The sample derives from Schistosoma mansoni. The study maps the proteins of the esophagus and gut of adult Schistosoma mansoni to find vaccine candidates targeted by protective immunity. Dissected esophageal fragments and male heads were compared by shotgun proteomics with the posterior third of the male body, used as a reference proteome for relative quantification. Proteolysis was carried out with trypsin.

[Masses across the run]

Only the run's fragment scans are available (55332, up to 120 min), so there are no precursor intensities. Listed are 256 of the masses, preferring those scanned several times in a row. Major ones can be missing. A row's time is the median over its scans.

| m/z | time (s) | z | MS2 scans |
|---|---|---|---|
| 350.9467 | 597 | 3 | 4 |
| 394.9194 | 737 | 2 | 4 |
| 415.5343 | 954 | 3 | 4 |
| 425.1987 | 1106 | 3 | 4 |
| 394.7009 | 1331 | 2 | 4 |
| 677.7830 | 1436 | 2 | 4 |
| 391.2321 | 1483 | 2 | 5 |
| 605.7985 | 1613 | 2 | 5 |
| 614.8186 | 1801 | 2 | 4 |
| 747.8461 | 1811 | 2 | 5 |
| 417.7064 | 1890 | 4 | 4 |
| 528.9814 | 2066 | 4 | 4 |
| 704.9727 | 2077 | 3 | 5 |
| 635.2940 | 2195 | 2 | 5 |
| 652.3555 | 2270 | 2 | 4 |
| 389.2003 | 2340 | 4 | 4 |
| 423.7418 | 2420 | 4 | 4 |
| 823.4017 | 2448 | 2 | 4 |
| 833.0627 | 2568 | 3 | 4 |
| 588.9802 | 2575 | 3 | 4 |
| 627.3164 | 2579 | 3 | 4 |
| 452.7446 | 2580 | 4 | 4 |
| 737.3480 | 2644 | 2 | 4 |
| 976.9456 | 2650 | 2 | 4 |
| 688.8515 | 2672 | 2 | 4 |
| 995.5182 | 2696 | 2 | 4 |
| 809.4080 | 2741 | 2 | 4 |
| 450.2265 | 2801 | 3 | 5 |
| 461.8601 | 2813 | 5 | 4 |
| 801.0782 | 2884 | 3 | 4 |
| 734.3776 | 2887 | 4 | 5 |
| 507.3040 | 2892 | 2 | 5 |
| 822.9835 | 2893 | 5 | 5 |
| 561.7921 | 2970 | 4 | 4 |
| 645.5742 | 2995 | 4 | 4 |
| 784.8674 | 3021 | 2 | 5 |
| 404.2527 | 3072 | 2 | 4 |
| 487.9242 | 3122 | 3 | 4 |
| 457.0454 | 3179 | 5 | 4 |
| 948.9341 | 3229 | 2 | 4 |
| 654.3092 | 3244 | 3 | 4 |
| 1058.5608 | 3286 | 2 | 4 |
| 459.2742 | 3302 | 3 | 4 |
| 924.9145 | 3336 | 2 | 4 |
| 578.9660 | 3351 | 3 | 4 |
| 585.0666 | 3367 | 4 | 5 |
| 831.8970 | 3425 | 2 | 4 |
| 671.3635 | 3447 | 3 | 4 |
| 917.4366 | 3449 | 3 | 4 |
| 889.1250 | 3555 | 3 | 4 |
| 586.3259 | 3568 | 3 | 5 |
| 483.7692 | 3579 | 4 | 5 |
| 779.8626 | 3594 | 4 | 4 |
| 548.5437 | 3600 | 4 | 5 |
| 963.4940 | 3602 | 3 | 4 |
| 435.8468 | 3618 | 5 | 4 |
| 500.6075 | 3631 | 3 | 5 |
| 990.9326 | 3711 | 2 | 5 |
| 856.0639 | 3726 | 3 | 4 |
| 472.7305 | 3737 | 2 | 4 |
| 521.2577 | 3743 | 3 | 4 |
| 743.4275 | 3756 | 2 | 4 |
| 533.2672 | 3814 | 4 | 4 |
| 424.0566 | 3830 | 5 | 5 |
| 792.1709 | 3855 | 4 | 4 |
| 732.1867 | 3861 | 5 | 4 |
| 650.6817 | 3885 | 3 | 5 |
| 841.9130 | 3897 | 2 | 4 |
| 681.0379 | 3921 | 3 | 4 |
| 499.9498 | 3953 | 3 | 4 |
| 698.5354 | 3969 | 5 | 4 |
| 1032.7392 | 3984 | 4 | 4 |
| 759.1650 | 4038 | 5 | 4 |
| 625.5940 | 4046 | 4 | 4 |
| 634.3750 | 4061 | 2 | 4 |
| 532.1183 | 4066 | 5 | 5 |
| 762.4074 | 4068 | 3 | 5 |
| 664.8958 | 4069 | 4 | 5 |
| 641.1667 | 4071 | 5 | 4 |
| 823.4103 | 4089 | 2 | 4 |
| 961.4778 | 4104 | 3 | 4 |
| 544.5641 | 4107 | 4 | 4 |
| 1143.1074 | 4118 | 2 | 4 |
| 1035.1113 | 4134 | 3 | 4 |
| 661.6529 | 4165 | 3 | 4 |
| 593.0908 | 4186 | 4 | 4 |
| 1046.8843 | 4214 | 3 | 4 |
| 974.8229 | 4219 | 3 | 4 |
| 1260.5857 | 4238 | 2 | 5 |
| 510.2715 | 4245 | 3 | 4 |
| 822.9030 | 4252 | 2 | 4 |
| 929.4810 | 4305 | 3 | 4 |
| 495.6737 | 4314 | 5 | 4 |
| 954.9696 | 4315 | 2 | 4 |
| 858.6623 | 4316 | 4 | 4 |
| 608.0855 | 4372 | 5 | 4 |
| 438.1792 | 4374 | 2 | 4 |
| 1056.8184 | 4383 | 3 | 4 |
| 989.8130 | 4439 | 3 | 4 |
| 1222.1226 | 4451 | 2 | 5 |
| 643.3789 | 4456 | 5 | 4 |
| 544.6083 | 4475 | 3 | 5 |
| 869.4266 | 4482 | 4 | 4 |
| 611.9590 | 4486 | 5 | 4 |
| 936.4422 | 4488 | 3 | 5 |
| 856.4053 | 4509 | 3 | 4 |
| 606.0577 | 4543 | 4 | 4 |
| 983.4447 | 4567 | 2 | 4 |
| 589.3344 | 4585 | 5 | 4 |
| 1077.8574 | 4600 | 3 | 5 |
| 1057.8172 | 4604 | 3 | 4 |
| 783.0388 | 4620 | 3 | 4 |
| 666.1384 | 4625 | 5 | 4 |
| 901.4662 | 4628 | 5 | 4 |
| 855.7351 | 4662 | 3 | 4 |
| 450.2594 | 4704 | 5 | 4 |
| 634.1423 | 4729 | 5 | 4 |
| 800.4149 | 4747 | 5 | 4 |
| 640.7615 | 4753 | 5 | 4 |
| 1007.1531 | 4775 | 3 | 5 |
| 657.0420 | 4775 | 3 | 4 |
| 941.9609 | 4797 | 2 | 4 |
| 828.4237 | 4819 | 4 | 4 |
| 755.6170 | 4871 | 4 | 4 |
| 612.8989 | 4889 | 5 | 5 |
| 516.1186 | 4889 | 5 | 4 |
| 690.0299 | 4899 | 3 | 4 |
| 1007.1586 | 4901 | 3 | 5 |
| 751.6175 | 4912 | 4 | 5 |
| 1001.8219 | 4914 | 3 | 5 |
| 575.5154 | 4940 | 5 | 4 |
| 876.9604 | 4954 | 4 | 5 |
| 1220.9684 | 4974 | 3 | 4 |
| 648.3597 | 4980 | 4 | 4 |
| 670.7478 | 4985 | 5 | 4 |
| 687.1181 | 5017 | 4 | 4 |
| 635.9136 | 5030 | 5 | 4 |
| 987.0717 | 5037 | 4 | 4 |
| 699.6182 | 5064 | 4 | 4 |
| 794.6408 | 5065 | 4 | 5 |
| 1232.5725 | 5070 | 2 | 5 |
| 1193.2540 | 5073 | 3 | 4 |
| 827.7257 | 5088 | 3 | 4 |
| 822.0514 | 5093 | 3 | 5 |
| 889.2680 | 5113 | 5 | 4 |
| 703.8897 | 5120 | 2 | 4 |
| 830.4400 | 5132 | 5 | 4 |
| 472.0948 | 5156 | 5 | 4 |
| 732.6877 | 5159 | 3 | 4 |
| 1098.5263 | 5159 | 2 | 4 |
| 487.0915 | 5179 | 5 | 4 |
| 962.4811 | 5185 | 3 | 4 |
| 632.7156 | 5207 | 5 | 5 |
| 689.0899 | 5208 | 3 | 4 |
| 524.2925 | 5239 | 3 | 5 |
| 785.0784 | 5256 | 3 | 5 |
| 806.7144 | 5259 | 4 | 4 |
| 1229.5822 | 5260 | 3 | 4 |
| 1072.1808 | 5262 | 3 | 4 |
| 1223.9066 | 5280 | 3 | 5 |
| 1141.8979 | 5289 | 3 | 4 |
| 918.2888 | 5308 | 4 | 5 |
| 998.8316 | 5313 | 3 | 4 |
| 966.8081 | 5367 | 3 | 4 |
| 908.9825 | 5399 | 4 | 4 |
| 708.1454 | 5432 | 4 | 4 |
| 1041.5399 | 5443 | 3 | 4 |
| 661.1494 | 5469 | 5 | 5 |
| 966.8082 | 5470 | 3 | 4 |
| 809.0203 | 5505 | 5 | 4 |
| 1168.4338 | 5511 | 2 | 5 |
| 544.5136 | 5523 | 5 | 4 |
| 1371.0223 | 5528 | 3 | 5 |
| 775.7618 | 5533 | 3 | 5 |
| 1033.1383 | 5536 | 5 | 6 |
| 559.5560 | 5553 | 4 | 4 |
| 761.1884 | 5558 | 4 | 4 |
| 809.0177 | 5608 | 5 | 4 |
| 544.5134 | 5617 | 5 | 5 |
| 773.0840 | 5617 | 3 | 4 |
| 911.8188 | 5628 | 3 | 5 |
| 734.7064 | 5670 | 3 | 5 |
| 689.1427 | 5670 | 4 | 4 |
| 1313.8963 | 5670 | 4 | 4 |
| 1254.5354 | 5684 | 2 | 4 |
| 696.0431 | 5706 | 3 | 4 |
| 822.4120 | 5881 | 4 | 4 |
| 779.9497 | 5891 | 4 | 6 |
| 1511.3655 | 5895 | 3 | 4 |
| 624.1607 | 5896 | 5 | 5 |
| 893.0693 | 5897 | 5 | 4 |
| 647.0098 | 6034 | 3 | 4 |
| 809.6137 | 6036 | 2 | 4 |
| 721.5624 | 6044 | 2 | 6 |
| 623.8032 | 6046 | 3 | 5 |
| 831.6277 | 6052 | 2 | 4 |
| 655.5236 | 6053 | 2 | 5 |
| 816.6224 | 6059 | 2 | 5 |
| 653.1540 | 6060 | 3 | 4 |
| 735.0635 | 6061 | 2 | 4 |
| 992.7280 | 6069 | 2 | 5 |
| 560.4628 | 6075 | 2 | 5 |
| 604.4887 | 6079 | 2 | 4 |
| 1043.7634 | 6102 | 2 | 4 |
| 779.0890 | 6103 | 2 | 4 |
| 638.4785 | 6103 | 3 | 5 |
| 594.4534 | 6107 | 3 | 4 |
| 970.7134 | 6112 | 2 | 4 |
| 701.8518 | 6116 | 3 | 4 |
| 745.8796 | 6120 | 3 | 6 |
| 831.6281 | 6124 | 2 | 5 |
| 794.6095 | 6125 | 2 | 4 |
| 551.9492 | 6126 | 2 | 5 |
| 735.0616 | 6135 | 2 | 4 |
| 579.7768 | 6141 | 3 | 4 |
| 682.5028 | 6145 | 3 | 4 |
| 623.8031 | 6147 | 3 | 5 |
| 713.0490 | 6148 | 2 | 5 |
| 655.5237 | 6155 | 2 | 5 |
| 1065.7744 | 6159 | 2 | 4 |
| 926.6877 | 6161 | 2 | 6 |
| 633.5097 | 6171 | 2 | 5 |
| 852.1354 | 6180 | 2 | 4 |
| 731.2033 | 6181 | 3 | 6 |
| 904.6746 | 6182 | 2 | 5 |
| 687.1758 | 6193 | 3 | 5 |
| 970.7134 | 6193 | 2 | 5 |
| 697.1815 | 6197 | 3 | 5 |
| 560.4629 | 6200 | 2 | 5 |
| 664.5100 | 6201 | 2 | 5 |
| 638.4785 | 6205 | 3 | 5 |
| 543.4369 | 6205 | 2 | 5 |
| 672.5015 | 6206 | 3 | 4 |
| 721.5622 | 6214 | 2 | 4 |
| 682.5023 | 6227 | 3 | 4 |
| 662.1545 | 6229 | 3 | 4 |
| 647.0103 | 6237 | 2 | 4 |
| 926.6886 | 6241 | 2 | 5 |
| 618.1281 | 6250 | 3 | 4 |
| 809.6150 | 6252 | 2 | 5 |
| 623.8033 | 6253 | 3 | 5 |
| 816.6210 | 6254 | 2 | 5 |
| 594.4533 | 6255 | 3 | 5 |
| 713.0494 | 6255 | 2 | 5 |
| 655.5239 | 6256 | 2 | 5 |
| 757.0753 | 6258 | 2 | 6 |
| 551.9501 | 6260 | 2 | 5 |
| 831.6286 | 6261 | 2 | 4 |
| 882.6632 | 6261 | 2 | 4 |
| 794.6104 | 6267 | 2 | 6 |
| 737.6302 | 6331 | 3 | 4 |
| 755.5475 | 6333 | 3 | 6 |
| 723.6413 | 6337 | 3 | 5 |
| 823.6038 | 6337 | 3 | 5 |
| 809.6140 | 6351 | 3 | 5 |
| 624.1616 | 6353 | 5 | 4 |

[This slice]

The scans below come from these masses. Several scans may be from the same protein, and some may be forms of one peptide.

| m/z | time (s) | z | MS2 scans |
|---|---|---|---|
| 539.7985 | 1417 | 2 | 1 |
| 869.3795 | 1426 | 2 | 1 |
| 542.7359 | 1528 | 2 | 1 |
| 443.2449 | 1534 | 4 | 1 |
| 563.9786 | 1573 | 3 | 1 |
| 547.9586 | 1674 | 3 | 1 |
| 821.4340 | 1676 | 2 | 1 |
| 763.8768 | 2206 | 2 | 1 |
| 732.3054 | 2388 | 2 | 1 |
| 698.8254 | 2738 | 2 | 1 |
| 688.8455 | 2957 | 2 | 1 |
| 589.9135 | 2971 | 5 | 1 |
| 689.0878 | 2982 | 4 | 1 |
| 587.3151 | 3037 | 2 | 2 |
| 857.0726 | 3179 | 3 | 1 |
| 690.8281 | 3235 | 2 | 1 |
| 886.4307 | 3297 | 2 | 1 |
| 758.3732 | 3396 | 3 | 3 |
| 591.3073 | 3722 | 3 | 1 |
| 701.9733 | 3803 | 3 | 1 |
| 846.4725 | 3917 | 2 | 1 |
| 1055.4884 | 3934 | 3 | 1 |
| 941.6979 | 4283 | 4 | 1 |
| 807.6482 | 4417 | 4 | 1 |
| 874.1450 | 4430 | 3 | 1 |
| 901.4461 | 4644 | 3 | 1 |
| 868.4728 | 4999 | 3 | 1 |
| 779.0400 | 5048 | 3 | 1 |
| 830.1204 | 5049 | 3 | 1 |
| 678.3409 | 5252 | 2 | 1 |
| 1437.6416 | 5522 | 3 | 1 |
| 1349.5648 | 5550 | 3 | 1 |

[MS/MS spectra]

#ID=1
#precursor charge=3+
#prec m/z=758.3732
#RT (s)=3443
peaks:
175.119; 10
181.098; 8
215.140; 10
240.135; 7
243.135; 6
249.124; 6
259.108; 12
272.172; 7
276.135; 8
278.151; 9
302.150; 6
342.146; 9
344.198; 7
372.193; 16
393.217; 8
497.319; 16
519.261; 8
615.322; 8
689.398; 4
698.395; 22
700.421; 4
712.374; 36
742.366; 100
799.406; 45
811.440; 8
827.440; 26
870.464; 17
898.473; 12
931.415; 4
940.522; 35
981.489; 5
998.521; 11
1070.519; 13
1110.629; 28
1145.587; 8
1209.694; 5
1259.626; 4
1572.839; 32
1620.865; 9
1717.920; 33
Top candidate: GPFVAAFAQANEGDVSPNTAGPR
Certainty: 90%
Ion assignments:
  175.119 y1
  272.172 y2
  615.322 y6
  712.374 y7
  799.406 y8
  898.473 y9
  1070.519 y11
  302.150 b3
  344.198 internal-PFV

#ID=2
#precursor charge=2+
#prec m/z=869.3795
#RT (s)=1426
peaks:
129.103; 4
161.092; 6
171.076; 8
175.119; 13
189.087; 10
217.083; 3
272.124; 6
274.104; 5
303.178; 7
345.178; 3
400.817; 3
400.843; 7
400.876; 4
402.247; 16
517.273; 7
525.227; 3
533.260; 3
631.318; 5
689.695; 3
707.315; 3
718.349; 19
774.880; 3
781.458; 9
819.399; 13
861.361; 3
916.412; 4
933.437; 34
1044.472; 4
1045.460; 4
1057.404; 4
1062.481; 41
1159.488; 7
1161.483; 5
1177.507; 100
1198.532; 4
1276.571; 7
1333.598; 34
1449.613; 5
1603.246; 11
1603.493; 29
Top candidate: TSTDGVDENTSNDVQR
Certainty: 99%
Ion assignments:
  175.119 y1
  303.178 y2
  402.247 y3
  517.273 y4
  631.318 y5
  718.349 y6
  819.399 y7
  933.437 y8
  1062.481 y9
  1177.507 y10
  1276.571 y11
  1333.598 y12
  189.087 b2
  916.412 y8-NH3
  1044.472 y9-H2O
  1045.460 y9-NH3
  171.076 b2-H2O
  272.124 b3-H2O
  161.092 a2
  217.083 internal-TD
  274.104 internal-TDG

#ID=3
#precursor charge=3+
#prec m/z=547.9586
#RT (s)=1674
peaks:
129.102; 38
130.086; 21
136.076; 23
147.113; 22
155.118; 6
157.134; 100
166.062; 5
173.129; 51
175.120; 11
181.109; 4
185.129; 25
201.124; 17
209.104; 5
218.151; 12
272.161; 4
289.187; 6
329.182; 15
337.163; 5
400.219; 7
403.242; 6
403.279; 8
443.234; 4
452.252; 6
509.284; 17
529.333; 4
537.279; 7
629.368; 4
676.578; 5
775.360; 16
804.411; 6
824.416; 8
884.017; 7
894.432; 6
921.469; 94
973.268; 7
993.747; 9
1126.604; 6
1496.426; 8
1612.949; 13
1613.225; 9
Top candidate: ALSIQAHPDKEYAAK
Certainty: 99%
Ion assignments:
  147.113 y1
  218.151 y2
  289.187 y3
  452.252 y4
  824.416 y7
  921.469 y8
  185.129 b2
  272.161 b3
  129.102 y1-H2O
  130.086 y1-NH3
  201.124 y2-NH3
  157.134 a2
  181.109 internal-AH-CO
  209.104 internal-AH
  329.182 internal-SIQ
  337.163 internal-QAH
  400.219 internal-SIQA
  136.076 immonium Y

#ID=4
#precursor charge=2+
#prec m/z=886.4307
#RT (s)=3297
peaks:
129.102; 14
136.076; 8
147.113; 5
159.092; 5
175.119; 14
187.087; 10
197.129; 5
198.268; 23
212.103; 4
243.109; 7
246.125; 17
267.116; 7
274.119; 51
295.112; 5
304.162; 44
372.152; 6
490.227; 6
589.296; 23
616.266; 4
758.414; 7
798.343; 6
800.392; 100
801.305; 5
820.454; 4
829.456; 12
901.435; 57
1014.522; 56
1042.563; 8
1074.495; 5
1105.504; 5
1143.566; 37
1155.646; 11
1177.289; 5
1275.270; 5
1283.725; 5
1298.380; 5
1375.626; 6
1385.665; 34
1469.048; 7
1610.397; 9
Top candidate: SWINQELTPNVADER
Certainty: 90%
Ion assignments:
  175.119 y1
  304.162 y2
  490.227 y4
  589.296 y5
  800.392 y7
  901.435 y8
  1014.522 y9
  1143.566 y10
  1385.665 y12
  274.119 b2
  246.125 a2
  212.103 internal-PN
  243.109 internal-NQ
  372.152 internal-NQE
  159.092 immonium W
Probably mixed in: SSNLSQLNVALQDVQR (2+, m/z 886.47): y6 758.414, y7 829.456, y9 1042.563, y10 1155.646

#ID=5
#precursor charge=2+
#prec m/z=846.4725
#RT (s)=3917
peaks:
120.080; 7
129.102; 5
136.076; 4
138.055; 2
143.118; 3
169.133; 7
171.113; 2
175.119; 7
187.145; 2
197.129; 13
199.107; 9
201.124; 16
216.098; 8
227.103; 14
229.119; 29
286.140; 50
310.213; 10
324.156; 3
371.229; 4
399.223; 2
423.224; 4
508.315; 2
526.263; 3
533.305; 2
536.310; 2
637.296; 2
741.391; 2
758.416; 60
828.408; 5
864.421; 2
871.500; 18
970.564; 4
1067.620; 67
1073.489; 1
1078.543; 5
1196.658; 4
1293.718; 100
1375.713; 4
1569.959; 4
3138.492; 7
Top candidate: DLGLPEPVLPQASSIR
Certainty: 99%
Ion assignments:
  175.119 y1
  533.305 y5
  758.416 y7
  871.500 y8
  970.564 y9
  1067.620 y10
  1196.658 y11
  1293.718 y12
  229.119 b2
  286.140 b3
  399.223 b4
  741.391 y7-NH3
  201.124 a2
  371.229 a4
  143.118 internal-LG-CO
  169.133 internal-PV-CO
  171.113 internal-LG
  197.129 internal-PV
  199.107 internal-PE-CO
  227.103 internal-PE
  310.213 internal-PVL
  324.156 internal-PEP
  423.224 internal-PEPV
  536.310 internal-PEPVL

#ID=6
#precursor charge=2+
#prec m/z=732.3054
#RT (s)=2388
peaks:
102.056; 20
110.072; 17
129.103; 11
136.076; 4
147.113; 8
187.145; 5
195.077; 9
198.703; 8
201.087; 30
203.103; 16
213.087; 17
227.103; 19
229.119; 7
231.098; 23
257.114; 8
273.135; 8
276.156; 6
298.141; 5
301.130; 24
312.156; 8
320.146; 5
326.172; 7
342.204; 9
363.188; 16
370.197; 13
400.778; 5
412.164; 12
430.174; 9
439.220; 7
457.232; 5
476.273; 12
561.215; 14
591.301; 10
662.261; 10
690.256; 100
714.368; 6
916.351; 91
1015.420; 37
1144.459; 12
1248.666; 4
Top candidate: HYEMEPEVETEA
Certainty: 99%
Ion assignments:
  320.146 y3
  301.130 b2
  430.174 b3
  561.215 b4
  690.256 b5
  916.351 b7
  1015.420 b8
  1144.459 b9
  201.087 y2-H2O
  412.164 b3-H2O
  273.135 a2
  662.261 a5
  203.103 internal-ET-CO
  213.087 internal-ET-H2O
  227.103 internal-EP
  229.119 internal-EV
  231.098 internal-ET
  326.172 internal-PEV
  102.056 immonium E
  110.072 immonium H
  136.076 immonium Y

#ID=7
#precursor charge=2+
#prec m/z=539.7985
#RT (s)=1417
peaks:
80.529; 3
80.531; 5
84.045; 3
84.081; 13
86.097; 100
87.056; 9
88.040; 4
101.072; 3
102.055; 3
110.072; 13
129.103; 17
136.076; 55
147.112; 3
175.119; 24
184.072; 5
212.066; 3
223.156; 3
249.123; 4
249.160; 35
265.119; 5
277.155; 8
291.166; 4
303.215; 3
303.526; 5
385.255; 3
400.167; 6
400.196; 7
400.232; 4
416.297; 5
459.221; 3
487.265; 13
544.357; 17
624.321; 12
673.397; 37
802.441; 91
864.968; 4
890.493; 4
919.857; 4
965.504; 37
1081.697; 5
Top candidate: IYEEQLKR
Certainty: 99%
Ion assignments:
  175.119 y1
  303.215 y2
  416.297 y3
  544.357 y4
  673.397 y5
  802.441 y6
  965.504 y7
  277.155 b2
  249.160 a2
  84.045 immonium E-H2O
  84.081 immonium K-NH3
  86.097 immonium L/I
  101.072 immonium Q
  102.055 immonium E
  136.076 immonium Y

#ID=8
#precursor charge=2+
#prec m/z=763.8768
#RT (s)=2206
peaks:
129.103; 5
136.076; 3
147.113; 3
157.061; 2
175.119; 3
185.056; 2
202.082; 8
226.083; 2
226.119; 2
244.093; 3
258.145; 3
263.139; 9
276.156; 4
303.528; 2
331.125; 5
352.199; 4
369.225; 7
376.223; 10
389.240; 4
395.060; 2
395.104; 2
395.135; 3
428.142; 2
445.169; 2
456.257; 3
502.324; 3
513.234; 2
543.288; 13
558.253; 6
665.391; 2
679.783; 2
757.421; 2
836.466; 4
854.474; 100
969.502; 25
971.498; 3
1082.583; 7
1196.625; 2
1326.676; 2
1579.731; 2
Top candidate: SNENLDPTISSPPR
Certainty: 99%
Ion assignments:
  175.119 y1
  369.225 y3
  456.257 y4
  543.288 y5
  757.421 y7
  854.474 y8
  969.502 y9
  1082.583 y10
  1196.625 y11
  202.082 b2
  331.125 b3
  445.169 b4
  558.253 b5
  352.199 y3-NH3
  836.466 y8-H2O
  185.056 b2-NH3
  428.142 b4-NH3
  226.083 internal-NE-H2O
  244.093 internal-NE

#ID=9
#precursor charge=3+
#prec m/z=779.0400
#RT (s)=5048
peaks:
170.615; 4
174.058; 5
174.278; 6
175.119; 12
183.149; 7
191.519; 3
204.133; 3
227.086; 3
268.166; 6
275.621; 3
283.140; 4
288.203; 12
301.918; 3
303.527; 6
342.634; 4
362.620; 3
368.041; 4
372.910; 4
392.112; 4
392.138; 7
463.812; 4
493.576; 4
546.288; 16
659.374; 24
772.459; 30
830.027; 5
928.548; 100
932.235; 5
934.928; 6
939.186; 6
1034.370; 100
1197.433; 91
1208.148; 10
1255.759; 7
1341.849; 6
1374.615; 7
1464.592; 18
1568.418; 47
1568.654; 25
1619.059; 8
Top candidate: [+42.0106]-MESERDEDYPIGVLIEELR
Certainty: 99%
Ion assignments:
  175.119 y1
  288.203 y2
  546.288 y4
  659.374 y5
  772.459 y6
  928.548 y8
  174.058 b1
  1034.370 b8
  1197.433 b9
  1464.592 b12
  268.166 internal-PIG

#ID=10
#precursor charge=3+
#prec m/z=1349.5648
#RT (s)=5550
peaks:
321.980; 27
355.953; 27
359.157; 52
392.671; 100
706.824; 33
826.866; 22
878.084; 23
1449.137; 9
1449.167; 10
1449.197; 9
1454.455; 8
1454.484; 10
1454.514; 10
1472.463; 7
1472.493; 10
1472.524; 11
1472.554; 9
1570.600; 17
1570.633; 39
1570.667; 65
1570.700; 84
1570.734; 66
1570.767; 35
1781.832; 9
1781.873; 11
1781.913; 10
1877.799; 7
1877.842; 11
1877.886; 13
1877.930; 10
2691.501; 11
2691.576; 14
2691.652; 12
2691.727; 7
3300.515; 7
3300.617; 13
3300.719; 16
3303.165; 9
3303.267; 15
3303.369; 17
Top candidate: none found

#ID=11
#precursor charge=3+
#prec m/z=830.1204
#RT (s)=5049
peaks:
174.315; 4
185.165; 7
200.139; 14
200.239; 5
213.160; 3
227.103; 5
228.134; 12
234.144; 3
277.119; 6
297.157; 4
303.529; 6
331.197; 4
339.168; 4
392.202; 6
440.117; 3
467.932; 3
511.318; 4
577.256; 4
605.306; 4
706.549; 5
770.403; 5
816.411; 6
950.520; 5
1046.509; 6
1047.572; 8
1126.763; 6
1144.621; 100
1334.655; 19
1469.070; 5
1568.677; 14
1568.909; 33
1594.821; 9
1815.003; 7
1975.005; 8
Top candidate: NLQISDVFEIAIPPPETIIYSK at M+1
Certainty: 90%
Ion assignments:
  234.144 y2
  950.520 y8
  1047.572 y9
  1144.621 y10
  228.134 b2
  770.403 b7
  1046.509 b9
  339.168 b3-NH3
  200.139 a2
  227.103 internal-PE
  277.119 internal-FE

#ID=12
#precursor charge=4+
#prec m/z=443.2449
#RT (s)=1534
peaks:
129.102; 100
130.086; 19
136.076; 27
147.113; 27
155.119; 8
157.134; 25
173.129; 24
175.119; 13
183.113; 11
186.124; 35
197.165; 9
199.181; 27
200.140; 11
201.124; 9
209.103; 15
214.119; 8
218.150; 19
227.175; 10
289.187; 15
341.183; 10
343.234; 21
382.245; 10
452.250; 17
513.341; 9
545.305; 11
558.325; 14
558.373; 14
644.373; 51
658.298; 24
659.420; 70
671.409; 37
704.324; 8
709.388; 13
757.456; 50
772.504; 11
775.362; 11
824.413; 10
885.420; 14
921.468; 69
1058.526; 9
Relative to scan 3, this peptide measures about 128.10 Da heavier. The peaks in common include that scan's y1, y2, y3, y4, y7 and y8.
Top candidate: KALSIQAHPDKEYAAK
Certainty: 99%
Ion assignments:
  147.113 y1
  218.150 y2
  289.187 y3
  452.250 y4
  709.388 y6
  824.413 y7
  921.468 y8
  1058.526 y9
  200.140 b2
  513.341 b5
  129.102 y1-H2O
  130.086 y1-NH3
  201.124 y2-NH3
  183.113 b2-NH3
  382.245 b4-H2O
  341.183 internal-PDK
  704.324 internal-PDKEYA
  136.076 immonium Y

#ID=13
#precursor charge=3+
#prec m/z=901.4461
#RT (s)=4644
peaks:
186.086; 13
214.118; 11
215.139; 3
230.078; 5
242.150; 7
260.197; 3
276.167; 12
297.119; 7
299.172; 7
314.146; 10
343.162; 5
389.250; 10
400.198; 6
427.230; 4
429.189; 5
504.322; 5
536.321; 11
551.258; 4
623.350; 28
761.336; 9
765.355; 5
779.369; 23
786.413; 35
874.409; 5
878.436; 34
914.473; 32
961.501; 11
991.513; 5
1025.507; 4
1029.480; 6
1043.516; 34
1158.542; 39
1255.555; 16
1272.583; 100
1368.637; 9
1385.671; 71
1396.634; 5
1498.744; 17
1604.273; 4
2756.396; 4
Top candidate: VNWQSYLQGQIINDEQYSFITR
Certainty: 99%
Ion assignments:
  276.167 y2
  389.250 y3
  536.321 y4
  623.350 y5
  786.413 y6
  914.473 y7
  1043.516 y8
  1158.542 y9
  1272.583 y10
  1385.671 y11
  1498.744 y12
  214.118 b2
  400.198 b3
  1025.507 y8-H2O
  1255.555 y10-NH3
  1368.637 y11-NH3
  874.409 b7-NH3
  186.086 internal-QG
  215.139 internal-IT
  230.078 internal-ND
  242.150 internal-LQ
  299.172 internal-LQG
  314.146 internal-QGQ
  343.162 internal-IND
  427.230 internal-LQGQ
  429.189 internal-NWQ

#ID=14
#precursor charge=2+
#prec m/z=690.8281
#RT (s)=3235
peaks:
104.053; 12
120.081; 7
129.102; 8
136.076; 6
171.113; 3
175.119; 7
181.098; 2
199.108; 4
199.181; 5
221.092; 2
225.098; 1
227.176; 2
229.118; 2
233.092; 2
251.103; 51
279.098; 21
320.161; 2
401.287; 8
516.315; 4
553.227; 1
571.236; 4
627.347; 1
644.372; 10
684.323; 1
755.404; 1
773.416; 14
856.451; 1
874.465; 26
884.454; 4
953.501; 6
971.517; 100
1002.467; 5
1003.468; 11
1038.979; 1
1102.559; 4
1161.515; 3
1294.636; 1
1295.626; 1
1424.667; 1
Top candidate: DYMPTEQDILR
Certainty: 99%
Ion assignments:
  175.119 y1
  401.287 y3
  516.315 y4
  644.372 y5
  773.416 y6
  874.465 y7
  971.517 y8
  1102.559 y9
  279.098 b2
  627.347 y5-NH3
  755.404 y6-H2O
  856.451 y7-H2O
  953.501 y8-H2O
  251.103 a2
  171.113 internal-PT-CO
  181.098 internal-PT-H2O
  199.108 internal-PT
  199.181 internal-IL-CO
  227.176 internal-IL
  229.118 internal-DI
  571.236 internal-PTEQD
  684.323 internal-PTEQDI
  104.053 immonium M
  136.076 immonium Y

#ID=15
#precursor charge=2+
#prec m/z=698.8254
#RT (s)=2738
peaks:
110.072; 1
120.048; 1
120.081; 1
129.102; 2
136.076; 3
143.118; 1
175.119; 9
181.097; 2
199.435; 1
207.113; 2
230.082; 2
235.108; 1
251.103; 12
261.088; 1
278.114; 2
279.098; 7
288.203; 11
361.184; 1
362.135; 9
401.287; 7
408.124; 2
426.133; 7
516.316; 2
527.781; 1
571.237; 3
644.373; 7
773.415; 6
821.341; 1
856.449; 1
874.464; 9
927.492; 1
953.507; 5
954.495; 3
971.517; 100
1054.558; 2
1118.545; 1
Against scan 14, this peptide measures about 15.99 Da heavier. Recurring here: that scan's b2, y1, y3, y4, y5, y6, y7 and y8. Moved by the same mass: that scan's y9 to 1118.545.
Top candidate: DYM[+15.9949]PTEQDILR
Certainty: 99%
Ion assignments:
  175.119 y1
  288.203 y2
  401.287 y3
  516.316 y4
  644.373 y5
  773.415 y6
  874.464 y7
  971.517 y8
  1118.545 y9
  279.098 b2
  426.133 b3
  856.449 y7-H2O
  953.507 y8-H2O
  954.495 y8-NH3
  1054.558 y9-CH4SO
  261.088 b2-H2O
  362.135 b3-CH4SO
  408.124 b3-H2O
  251.103 a2
  571.237 internal-PTEQD
  136.076 immonium Y

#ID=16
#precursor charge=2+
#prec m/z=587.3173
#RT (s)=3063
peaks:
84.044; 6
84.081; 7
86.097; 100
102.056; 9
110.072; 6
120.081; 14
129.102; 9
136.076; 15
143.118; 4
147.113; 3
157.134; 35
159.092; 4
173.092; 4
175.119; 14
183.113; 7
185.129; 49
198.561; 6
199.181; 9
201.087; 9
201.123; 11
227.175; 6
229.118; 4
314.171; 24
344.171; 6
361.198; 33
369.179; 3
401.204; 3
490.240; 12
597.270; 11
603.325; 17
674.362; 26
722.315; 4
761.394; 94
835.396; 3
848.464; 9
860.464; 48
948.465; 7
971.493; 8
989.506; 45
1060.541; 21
Top candidate: LAEVSAIEWR
Certainty: 99%
Ion assignments:
  175.119 y1
  361.198 y2
  490.240 y3
  603.325 y4
  674.362 y5
  761.394 y6
  860.464 y7
  989.506 y8
  1060.541 y9
  185.129 b2
  314.171 b3
  344.171 y2-NH3
  971.493 y8-H2O
  157.134 a2
  173.092 internal-AE-CO
  201.087 internal-AE
  201.123 internal-EV-CO
  229.118 internal-EV
  401.204 internal-SAIE
  84.044 immonium E-H2O
  86.097 immonium L/I
  102.056 immonium E
  159.092 immonium W

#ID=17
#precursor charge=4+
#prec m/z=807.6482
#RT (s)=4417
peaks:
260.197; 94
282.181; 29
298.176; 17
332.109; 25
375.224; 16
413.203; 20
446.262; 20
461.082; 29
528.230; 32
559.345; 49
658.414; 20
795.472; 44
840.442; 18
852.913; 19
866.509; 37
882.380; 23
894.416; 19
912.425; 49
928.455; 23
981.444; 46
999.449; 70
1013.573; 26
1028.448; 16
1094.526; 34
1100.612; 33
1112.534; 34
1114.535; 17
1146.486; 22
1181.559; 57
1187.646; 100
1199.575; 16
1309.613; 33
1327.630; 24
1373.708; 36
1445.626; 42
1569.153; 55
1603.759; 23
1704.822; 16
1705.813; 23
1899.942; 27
Top candidate: VTVC[+57.0215]SVHESLSQPVTDDWSSFAHVLADLK
Certainty: 99%
Ion assignments:
  260.197 y2
  375.224 y3
  446.262 y4
  559.345 y5
  658.414 y6
  795.472 y7
  866.509 y8
  1013.573 y9
  1100.612 y10
  1187.646 y11
  1373.708 y12
  1603.759 y14
  1704.822 y15
  852.913 y15++
  912.425 b8
  999.449 b9
  1112.534 b10
  1199.575 b11
  1327.630 b12
  282.181 b3-H2O
  894.416 b8-H2O
  981.444 b9-H2O
  1094.526 b10-H2O
  1309.613 b12-H2O
  298.176 internal-PVT
  332.109 internal-TDD
  413.203 internal-PVTD
  528.230 internal-PVTDD
  1705.813 y15 M+1

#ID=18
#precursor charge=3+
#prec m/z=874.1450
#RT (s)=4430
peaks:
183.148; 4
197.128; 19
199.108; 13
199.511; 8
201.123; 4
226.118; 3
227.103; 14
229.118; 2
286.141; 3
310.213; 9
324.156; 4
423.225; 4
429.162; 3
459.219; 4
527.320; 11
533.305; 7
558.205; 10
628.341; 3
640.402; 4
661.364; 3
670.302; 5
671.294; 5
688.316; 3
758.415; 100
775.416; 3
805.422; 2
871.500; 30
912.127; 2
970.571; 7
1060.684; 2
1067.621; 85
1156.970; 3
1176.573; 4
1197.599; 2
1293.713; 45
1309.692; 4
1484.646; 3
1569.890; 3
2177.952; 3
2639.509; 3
Compared with scan 5, this peptide measures about 928.48 Da heavier. Recurring here: that scan's y5, y7, y8, y9, y10 and y12.
Top candidate: QTTDELLKDLGLPEPVLPQASSIR
Certainty: 90%
Ion assignments:
  533.305 y5
  661.364 y6
  758.415 y7
  871.500 y8
  970.571 y9
  1067.621 y10
  1293.713 y12
  688.316 b6
  429.162 b4-NH3
  558.205 b5-NH3
  670.302 b6-H2O
  671.294 b6-NH3
  1197.599 b11-NH3
  1309.692 b12-H2O
  197.128 internal-PV
  199.108 internal-PE-CO
  201.123 internal-SI
  226.118 internal-PQ
  227.103 internal-PE
  229.118 internal-DL
  286.141 internal-DLG
  310.213 internal-PVL
  324.156 internal-PEP
  423.225 internal-PEPV

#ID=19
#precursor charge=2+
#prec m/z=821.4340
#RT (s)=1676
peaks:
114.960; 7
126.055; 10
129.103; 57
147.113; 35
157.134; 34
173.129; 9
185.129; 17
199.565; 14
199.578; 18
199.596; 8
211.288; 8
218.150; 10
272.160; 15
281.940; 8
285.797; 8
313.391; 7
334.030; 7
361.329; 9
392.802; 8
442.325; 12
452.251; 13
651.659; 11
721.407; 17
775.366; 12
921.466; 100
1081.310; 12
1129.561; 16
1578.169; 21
The same neutral mass as scan 3, at another charge and at about the same time. The peaks in common include scan 3's b2, b3, y1, y2, y4 and y8.
Top candidate: ALSIQAHPDKEYAAK
Certainty: 99%
Ion assignments:
  147.113 y1
  218.150 y2
  452.251 y4
  921.466 y8
  1129.561 y10
  185.129 b2
  272.160 b3
  721.407 b7
  129.103 y1-H2O
  157.134 a2

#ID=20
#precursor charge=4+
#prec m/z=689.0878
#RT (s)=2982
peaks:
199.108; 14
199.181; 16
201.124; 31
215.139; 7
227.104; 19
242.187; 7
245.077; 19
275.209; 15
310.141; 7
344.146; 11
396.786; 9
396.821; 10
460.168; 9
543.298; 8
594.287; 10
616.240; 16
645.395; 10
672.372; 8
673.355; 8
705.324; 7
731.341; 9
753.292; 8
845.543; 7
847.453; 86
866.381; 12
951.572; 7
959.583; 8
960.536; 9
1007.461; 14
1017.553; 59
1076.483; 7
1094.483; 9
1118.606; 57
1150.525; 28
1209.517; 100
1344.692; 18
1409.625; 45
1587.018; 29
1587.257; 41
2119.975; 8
Top candidate: TVDEVLHHFESDPETGLSDEQIKK
Certainty: 40%
Next best: something else (prob. 60%)
Ion assignments:
  275.209 y2
  645.395 y5
  847.453 y7
  960.536 y8
  1017.553 y9
  1118.606 y10
  1344.692 y12
  201.124 b2
  1409.625 b12
  705.324 b12++
  199.108 internal-PE-CO
  227.104 internal-PE
  242.187 internal-IK
  245.077 internal-DE
  344.146 internal-VDE
  460.168 internal-SDEQ

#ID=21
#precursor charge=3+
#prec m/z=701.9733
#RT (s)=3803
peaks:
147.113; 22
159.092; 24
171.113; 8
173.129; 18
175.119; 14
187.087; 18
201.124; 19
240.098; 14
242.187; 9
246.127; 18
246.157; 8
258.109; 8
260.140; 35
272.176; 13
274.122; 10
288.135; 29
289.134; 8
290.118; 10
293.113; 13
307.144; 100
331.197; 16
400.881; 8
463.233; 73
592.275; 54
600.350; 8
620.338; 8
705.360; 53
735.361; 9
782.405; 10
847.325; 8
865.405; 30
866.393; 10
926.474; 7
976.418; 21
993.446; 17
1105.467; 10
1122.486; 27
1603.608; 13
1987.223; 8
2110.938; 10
Top candidate: TWSDYETVEQC[+57.0215]LEGVC[+57.0215]K
Certainty: 99%
Ion assignments:
  147.113 y1
  307.144 y2
  463.233 y4
  592.275 y5
  705.360 y6
  993.446 y8
  1122.486 y9
  288.135 b2
  289.134 y2-H2O
  290.118 y2-NH3
  976.418 y8-NH3
  1105.467 y9-NH3
  260.140 a2
  173.129 internal-TV-CO
  201.124 internal-TV
  240.098 internal-EQ-H2O
  246.127 internal-C[+57.0215]L-CO
  258.109 internal-EQ
  274.122 internal-C[+57.0215]L
  293.113 internal-YE
  159.092 immonium W

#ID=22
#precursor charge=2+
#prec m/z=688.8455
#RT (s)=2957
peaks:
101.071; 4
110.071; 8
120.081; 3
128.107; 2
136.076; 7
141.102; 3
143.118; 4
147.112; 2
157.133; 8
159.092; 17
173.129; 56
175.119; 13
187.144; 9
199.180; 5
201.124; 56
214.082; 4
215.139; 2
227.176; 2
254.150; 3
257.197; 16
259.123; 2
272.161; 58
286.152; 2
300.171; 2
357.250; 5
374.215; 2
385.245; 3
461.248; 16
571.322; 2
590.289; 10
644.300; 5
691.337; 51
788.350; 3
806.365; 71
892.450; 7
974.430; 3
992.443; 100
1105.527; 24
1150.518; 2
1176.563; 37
Top candidate: SIALWDTESAQR
Certainty: 99%
Ion assignments:
  175.119 y1
  374.215 y3
  461.248 y4
  590.289 y5
  691.337 y6
  806.365 y7
  992.443 y8
  1105.527 y9
  1176.563 y10
  201.124 b2
  272.161 b3
  385.245 b4
  571.322 b5
  286.152 y2-NH3
  788.350 y7-H2O
  974.430 y8-H2O
  254.150 b3-H2O
  173.129 a2
  357.250 a4
  300.171 internal-LW
  101.071 immonium Q
  159.092 immonium W

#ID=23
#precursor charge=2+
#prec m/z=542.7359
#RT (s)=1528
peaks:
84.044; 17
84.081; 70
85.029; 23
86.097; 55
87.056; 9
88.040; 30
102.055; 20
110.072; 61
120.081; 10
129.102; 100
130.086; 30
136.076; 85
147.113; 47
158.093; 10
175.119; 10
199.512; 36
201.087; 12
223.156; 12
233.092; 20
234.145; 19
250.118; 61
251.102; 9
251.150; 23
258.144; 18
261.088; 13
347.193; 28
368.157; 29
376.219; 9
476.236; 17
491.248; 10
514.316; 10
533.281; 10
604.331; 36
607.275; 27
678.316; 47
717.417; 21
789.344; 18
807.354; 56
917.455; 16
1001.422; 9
Top candidate: NYEAMEAEK
Certainty: 99%
Ion assignments:
  147.113 y1
  347.193 y3
  476.236 y4
  607.275 y5
  678.316 y6
  807.354 y7
  129.102 y1-H2O
  130.086 y1-NH3
  258.144 y2-H2O
  789.344 y7-H2O
  261.088 b2-NH3
  87.056 a1
  250.118 a2
  84.044 immonium E-H2O
  84.081 immonium K-NH3
  102.055 immonium E
  136.076 immonium Y
Probably mixed in: TEHILDAASK (2+, m/z 542.79): y2 234.145, b3 368.157, y4 376.219, y5 491.248, y6 604.331, y7 717.417

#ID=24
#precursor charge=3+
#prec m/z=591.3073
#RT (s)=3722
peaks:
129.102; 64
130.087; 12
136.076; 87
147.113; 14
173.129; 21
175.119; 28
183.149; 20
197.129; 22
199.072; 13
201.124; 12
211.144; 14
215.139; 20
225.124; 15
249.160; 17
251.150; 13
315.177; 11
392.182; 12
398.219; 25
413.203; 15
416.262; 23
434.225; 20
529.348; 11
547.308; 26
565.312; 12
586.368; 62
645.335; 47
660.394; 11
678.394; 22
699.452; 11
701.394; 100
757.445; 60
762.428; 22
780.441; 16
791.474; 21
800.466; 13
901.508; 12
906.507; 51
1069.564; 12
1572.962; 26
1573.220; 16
Top candidate: ELESPSIDTVDGILQR
Certainty: 99%
Ion assignments:
  175.119 y1
  416.262 y3
  529.348 y4
  586.368 y5
  701.394 y6
  800.466 y7
  901.508 y8
  565.312 y10++
  225.124 b2-H2O
  215.139 a2
  413.203 internal-PSID
Probably mixed in: IHFPLATYAPIISAEK (3+, m/z 591.00): y1 147.113, b2 251.150, b3 398.219, y4 434.225, y5 547.308, y6 660.394, y7 757.445, b7 780.441

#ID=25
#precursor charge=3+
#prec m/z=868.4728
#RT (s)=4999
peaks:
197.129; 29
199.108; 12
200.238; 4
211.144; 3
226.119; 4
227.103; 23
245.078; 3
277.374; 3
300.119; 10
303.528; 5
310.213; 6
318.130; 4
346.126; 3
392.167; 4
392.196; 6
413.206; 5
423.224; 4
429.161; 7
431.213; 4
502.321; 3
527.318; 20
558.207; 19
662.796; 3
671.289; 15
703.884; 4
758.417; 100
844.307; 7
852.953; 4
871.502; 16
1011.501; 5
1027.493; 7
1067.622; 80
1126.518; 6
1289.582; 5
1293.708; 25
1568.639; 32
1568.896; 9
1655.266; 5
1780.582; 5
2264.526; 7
Relative to scan 18, the neutral mass is about 17.02 Da lighter. Recurring here: that scan's y7, y8, y10 and y12. Moved by the same mass: scan 18's b6 to 671.289.
Top candidate: [-17.0265]-QTTDELLKDLGLPEPVLPQASSIR
Certainty: 90%
Ion assignments:
  758.417 y7
  871.502 y8
  1067.622 y10
  1293.708 y12
  429.161 b4
  558.207 b5
  671.289 b6
  1027.493 b9
  197.129 internal-PV
  199.108 internal-PE-CO
  211.144 internal-LP
  226.119 internal-PQ
  227.103 internal-PE
  245.078 internal-DE
  300.119 internal-TTD-H2O
  310.213 internal-PVL
  318.130 internal-TTD
  346.126 internal-TDE
  423.224 internal-PEPV

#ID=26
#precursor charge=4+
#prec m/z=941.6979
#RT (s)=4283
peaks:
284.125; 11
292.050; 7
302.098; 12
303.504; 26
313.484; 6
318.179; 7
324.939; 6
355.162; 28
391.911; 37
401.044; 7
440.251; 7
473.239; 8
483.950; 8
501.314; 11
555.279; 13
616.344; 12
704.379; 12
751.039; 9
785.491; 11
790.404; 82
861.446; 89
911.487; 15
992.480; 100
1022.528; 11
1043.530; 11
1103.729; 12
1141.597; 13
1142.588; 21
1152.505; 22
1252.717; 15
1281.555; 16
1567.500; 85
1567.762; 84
Top candidate: LSPGEAIFLEPNLPHAYLSGDC[+57.0215]VEC[+57.0215]MASSDNVIR at M+2
Certainty: 55%
Next best: something else (prob. 45%)
Ion assignments:
  501.314 y4
  616.344 y5
  790.404 y7
  861.446 y8
  992.480 y9
  1152.505 y10
  1281.555 y11
  555.279 b6
  284.125 internal-PGE
  355.162 internal-PGEA

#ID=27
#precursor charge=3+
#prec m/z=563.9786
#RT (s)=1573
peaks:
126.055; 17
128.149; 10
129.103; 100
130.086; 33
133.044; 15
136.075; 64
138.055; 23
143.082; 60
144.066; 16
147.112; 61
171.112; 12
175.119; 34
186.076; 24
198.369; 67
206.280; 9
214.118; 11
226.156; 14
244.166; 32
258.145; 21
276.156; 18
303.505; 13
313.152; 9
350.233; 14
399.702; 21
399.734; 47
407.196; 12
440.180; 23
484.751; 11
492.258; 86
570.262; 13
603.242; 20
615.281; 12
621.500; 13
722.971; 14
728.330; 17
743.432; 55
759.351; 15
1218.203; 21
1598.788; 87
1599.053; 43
Top candidate: not identified

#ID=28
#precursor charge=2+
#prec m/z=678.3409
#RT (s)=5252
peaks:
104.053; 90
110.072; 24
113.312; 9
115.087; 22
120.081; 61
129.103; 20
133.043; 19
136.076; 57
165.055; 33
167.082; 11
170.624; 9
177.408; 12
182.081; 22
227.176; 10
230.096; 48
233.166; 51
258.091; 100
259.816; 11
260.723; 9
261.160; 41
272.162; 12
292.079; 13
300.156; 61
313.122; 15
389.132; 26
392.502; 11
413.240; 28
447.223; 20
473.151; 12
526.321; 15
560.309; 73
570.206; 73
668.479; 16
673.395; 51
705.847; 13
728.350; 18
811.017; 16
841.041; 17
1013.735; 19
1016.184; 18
Top candidate: IFLGEILPC[+57.0215]MY
Certainty: 99%
Ion assignments:
  182.081 y1
  313.122 y2
  473.151 y3
  570.206 y4
  261.160 b2
  560.309 b5
  673.395 b6
  233.166 a2
  227.176 internal-IL
  230.096 internal-PC[+57.0215]-CO
  258.091 internal-PC[+57.0215]
  292.079 internal-C[+57.0215]M
  300.156 internal-LGE
  389.132 internal-PC[+57.0215]M
  413.240 internal-LGEI
  447.223 internal-FLGE
  104.053 immonium M
  120.081 immonium F
  133.043 immonium C(cam)
  136.076 immonium Y

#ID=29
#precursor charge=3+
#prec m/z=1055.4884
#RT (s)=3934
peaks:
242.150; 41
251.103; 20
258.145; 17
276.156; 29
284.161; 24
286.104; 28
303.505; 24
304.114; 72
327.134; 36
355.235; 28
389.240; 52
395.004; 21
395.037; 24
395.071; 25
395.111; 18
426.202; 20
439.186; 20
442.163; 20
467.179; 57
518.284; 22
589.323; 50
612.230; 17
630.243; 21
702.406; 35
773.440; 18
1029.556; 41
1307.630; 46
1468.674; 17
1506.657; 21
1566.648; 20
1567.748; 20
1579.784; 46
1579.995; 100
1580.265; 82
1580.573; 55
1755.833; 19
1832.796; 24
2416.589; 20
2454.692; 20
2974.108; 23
Top candidate: STDYYVLTYDEGNRDEVDANAALAELEK
Certainty: 90%
Ion assignments:
  276.156 y2
  389.240 y3
  518.284 y4
  589.323 y5
  702.406 y6
  773.440 y7
  1029.556 y10
  304.114 b3
  467.179 b4
  630.243 b5
  258.145 y2-H2O
  286.104 b3-H2O
  612.230 b5-H2O
  439.186 a4
  426.202 internal-YYV
  442.163 internal-DYY

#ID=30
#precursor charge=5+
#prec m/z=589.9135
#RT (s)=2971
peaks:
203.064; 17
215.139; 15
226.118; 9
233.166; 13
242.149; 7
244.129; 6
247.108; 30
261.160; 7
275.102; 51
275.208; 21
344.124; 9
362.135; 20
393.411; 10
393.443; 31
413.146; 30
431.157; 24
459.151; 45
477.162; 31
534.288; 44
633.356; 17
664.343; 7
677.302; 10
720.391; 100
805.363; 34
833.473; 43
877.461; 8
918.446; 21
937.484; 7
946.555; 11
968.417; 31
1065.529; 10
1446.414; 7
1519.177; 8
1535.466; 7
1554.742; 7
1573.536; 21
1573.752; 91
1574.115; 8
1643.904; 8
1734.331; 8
Top candidate: LPGHTASVNETAFHPTEPILLSVGSDKK
Certainty: 90%
Ion assignments:
  275.208 y2
  534.288 y5
  633.356 y6
  720.391 y7
  833.473 y8
  946.555 y9
  664.343 b7
  877.461 b9
  226.118 internal-SVG-H2O
  244.129 internal-SVG

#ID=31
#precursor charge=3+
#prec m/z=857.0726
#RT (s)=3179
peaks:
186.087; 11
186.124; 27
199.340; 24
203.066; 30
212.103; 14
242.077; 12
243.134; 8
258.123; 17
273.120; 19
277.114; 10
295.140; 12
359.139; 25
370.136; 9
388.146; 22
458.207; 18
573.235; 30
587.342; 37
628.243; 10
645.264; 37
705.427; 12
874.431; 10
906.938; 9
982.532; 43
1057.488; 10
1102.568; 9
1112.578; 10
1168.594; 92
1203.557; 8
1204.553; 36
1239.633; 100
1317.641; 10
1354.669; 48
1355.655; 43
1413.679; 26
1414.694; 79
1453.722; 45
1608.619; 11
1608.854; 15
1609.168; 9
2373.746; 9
Top candidate: DSGQWAIPGGM[+15.9949]VDAGENYTSTLKR
Certainty: 90%
Ion assignments:
  705.427 y6
  982.532 y8
  1168.594 y10
  1239.633 y11
  1354.669 y12
  1453.722 y13
  203.066 b2
  388.146 b4
  645.264 b6
  242.077 b3-H2O
  370.136 b4-H2O
  628.243 b6-NH3
  186.087 internal-GQ
  212.103 internal-PGG
  258.123 internal-WA
  273.120 internal-SGQ
  359.139 internal-PGGM[+15.9949]
  458.207 internal-PGGM[+15.9949]V
  573.235 internal-PGGM[+15.9949]VD

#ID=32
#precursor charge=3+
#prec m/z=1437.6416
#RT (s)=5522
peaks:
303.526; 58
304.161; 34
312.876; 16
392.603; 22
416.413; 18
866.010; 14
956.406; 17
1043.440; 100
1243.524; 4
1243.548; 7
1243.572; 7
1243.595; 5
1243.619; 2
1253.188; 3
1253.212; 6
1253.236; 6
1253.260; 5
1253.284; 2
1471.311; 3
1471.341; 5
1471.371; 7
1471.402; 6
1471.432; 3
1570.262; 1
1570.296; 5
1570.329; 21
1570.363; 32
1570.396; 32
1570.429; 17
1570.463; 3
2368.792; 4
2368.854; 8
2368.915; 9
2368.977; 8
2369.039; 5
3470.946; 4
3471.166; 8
Top candidate: AIC[+57.0215]QPDEGIFLDYSGQDLETEESDELLTVSNEFFDER
Certainty: 60%
Next best: something else (prob. 40%)
Ion assignments:
  304.161 y2
  956.406 y7
  1043.440 y8
  1243.548 y10

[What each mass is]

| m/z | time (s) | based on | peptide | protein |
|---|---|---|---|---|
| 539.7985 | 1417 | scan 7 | IYEEQLKR | Enhancer of rudimentary homolog (G4VJD9) |
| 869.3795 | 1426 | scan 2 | TSTDGVDENTSNDVQR | Cytoplasmic dynein intermediate chain 2, (Dhic-2), putative (A0A3Q0KTS9) |
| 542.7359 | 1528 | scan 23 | NYEAMEAEK | PHB domain-containing protein (A0A5K4F2M4) |
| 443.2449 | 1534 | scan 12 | KALSIQAHPDKEYAAK | Mannose-6-phosphate isomerase (A0A3Q0KIY2) |
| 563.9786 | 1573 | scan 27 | unknown | - |
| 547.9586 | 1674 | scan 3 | ALSIQAHPDKEYAAK | Mannose-6-phosphate isomerase (A0A3Q0KIY2) |
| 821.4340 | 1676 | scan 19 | ALSIQAHPDKEYAAK | Mannose-6-phosphate isomerase (A0A3Q0KIY2) |
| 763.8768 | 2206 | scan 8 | SNENLDPTISSPPR | Putative suppressor of potassium transport defect 3 (Skd3 protein) (A0A3Q0KPA4) |
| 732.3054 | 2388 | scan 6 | HYEMEPEVETEA | Cytoplasmic dynein intermediate chain 2, (Dhic-2), putative (A0A3Q0KTS9) |
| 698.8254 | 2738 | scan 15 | DYM[+15.9949]PTEQDILR | Putative trimeric G-protein alpha o subunit (A0A3Q0KCR4) |
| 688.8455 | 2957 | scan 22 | SIALWDTESAQR | U5 small nuclear ribonucleoprotein 40 kDa protein (G4VPH0) |
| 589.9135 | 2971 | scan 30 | LPGHTASVNETAFHPTEPILLSVGSDKK | U5 small nuclear ribonucleoprotein 40 kDa protein (G4VPH0) |
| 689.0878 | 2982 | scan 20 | TVDEVLHHFESDPETGLSDEQIKK (only a guess) | - |
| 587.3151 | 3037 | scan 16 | LAEVSAIEWR | PHB domain-containing protein (A0A5K4F2M4) |
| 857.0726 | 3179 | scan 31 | DSGQWAIPGGM[+15.9949]VDAGENYTSTLKR | Nudix hydrolase domain-containing protein (A0A3Q0KN44) |
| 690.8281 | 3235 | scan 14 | DYMPTEQDILR | Putative trimeric G-protein alpha o subunit (A0A3Q0KCR4) |
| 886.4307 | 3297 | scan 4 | SWINQELTPNVADER | Queuosine 5'-phosphate N-glycosylase/hydrolase (A0A3Q0KJA5) |
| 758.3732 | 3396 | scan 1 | GPFVAAFAQANEGDVSPNTAGPR | Neutral ceramidase (A0A3Q0KPD2) |
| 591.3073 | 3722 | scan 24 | ELESPSIDTVDGILQR | Cytoplasmic dynein intermediate chain 2, (Dhic-2), putative (A0A3Q0KTS9) |
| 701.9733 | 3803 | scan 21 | TWSDYETVEQC[+57.0215]LEGVC[+57.0215]K | Enhancer of rudimentary homolog (G4VJD9) |
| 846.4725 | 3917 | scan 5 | DLGLPEPVLPQASSIR | Cytoplasmic dynein intermediate chain 2, (Dhic-2), putative (A0A3Q0KTS9) |
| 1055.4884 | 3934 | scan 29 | STDYYVLTYDEGNRDEVDANAALAELEK | Cytoplasmic dynein intermediate chain 2, (Dhic-2), putative (A0A3Q0KTS9) |
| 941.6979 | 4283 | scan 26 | LSPGEAIFLEPNLPHAYLSGDC[+57.0215]VEC[+57.0215]MASSDNVIR at M+2 (uncertain) | Mannose-6-phosphate isomerase (A0A3Q0KIY2), if the peptide is right |
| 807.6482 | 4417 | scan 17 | VTVC[+57.0215]SVHESLSQPVTDDWSSFAHVLADLK | Cytoplasmic dynein intermediate chain 2, (Dhic-2), putative (A0A3Q0KTS9) |
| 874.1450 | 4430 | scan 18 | QTTDELLKDLGLPEPVLPQASSIR | Cytoplasmic dynein intermediate chain 2, (Dhic-2), putative (A0A3Q0KTS9) |
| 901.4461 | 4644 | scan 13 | VNWQSYLQGQIINDEQYSFITR | V-type proton ATPase subunit H (A0A5K4F3X0) |
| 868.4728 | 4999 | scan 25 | [-17.0265]-QTTDELLKDLGLPEPVLPQASSIR | Cytoplasmic dynein intermediate chain 2, (Dhic-2), putative (A0A3Q0KTS9) |
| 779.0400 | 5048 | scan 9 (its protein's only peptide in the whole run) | [+42.0106]-MESERDEDYPIGVLIEELR | Putative serine/threonine protein phosphatase 2a regulatory subunit A (A0A3Q0KQF2) (rests on one peptide) |
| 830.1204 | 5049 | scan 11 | NLQISDVFEIAIPPPETIIYSK at M+1 | Cytoplasmic dynein intermediate chain 2, (Dhic-2), putative (A0A3Q0KTS9) |
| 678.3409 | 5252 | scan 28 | IFLGEILPC[+57.0215]MY | U5 small nuclear ribonucleoprotein 40 kDa protein (G4VPH0) |
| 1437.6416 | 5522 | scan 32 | AIC[+57.0215]QPDEGIFLDYSGQDLETEESDELLTVSNEFFDER (uncertain) | Cytoplasmic dynein intermediate chain 2, (Dhic-2), putative (A0A3Q0KTS9), if the peptide is right |
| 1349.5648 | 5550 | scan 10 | unknown | - |

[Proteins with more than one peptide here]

- Scans 2, 5, 6, 11, 17, 18, 24, 25 and 29: 8 peptides of Cytoplasmic dynein intermediate chain 2, (Dhic-2), putative (A0A3Q0KTS9). These scans cover residues 43-82, 89-110, 126-153, 177-192 and 606-646 of its 646 residues. Scan 32 may belong here too.
- Scans 3, 12 and 19: 2 peptides of Mannose-6-phosphate isomerase (A0A3Q0KIY2). These scans cover residues 95-110 of its 477 residues. Scan 26 may belong here too.
- Scans 7 and 21: 2 peptides of Enhancer of rudimentary homolog (G4VJD9). These scans cover residues 19-43 of its 102 residues.
- Scans 16 and 23: 2 peptides of PHB domain-containing protein (A0A5K4F2M4). These scans cover residues 185-193 and 224-233 of its 335 residues.
- Scans 22, 28 and 30: 3 peptides of U5 small nuclear ribonucleoprotein 40 kDa protein (G4VPH0). These scans cover residues 138-149 and 329-367 of its 367 residues.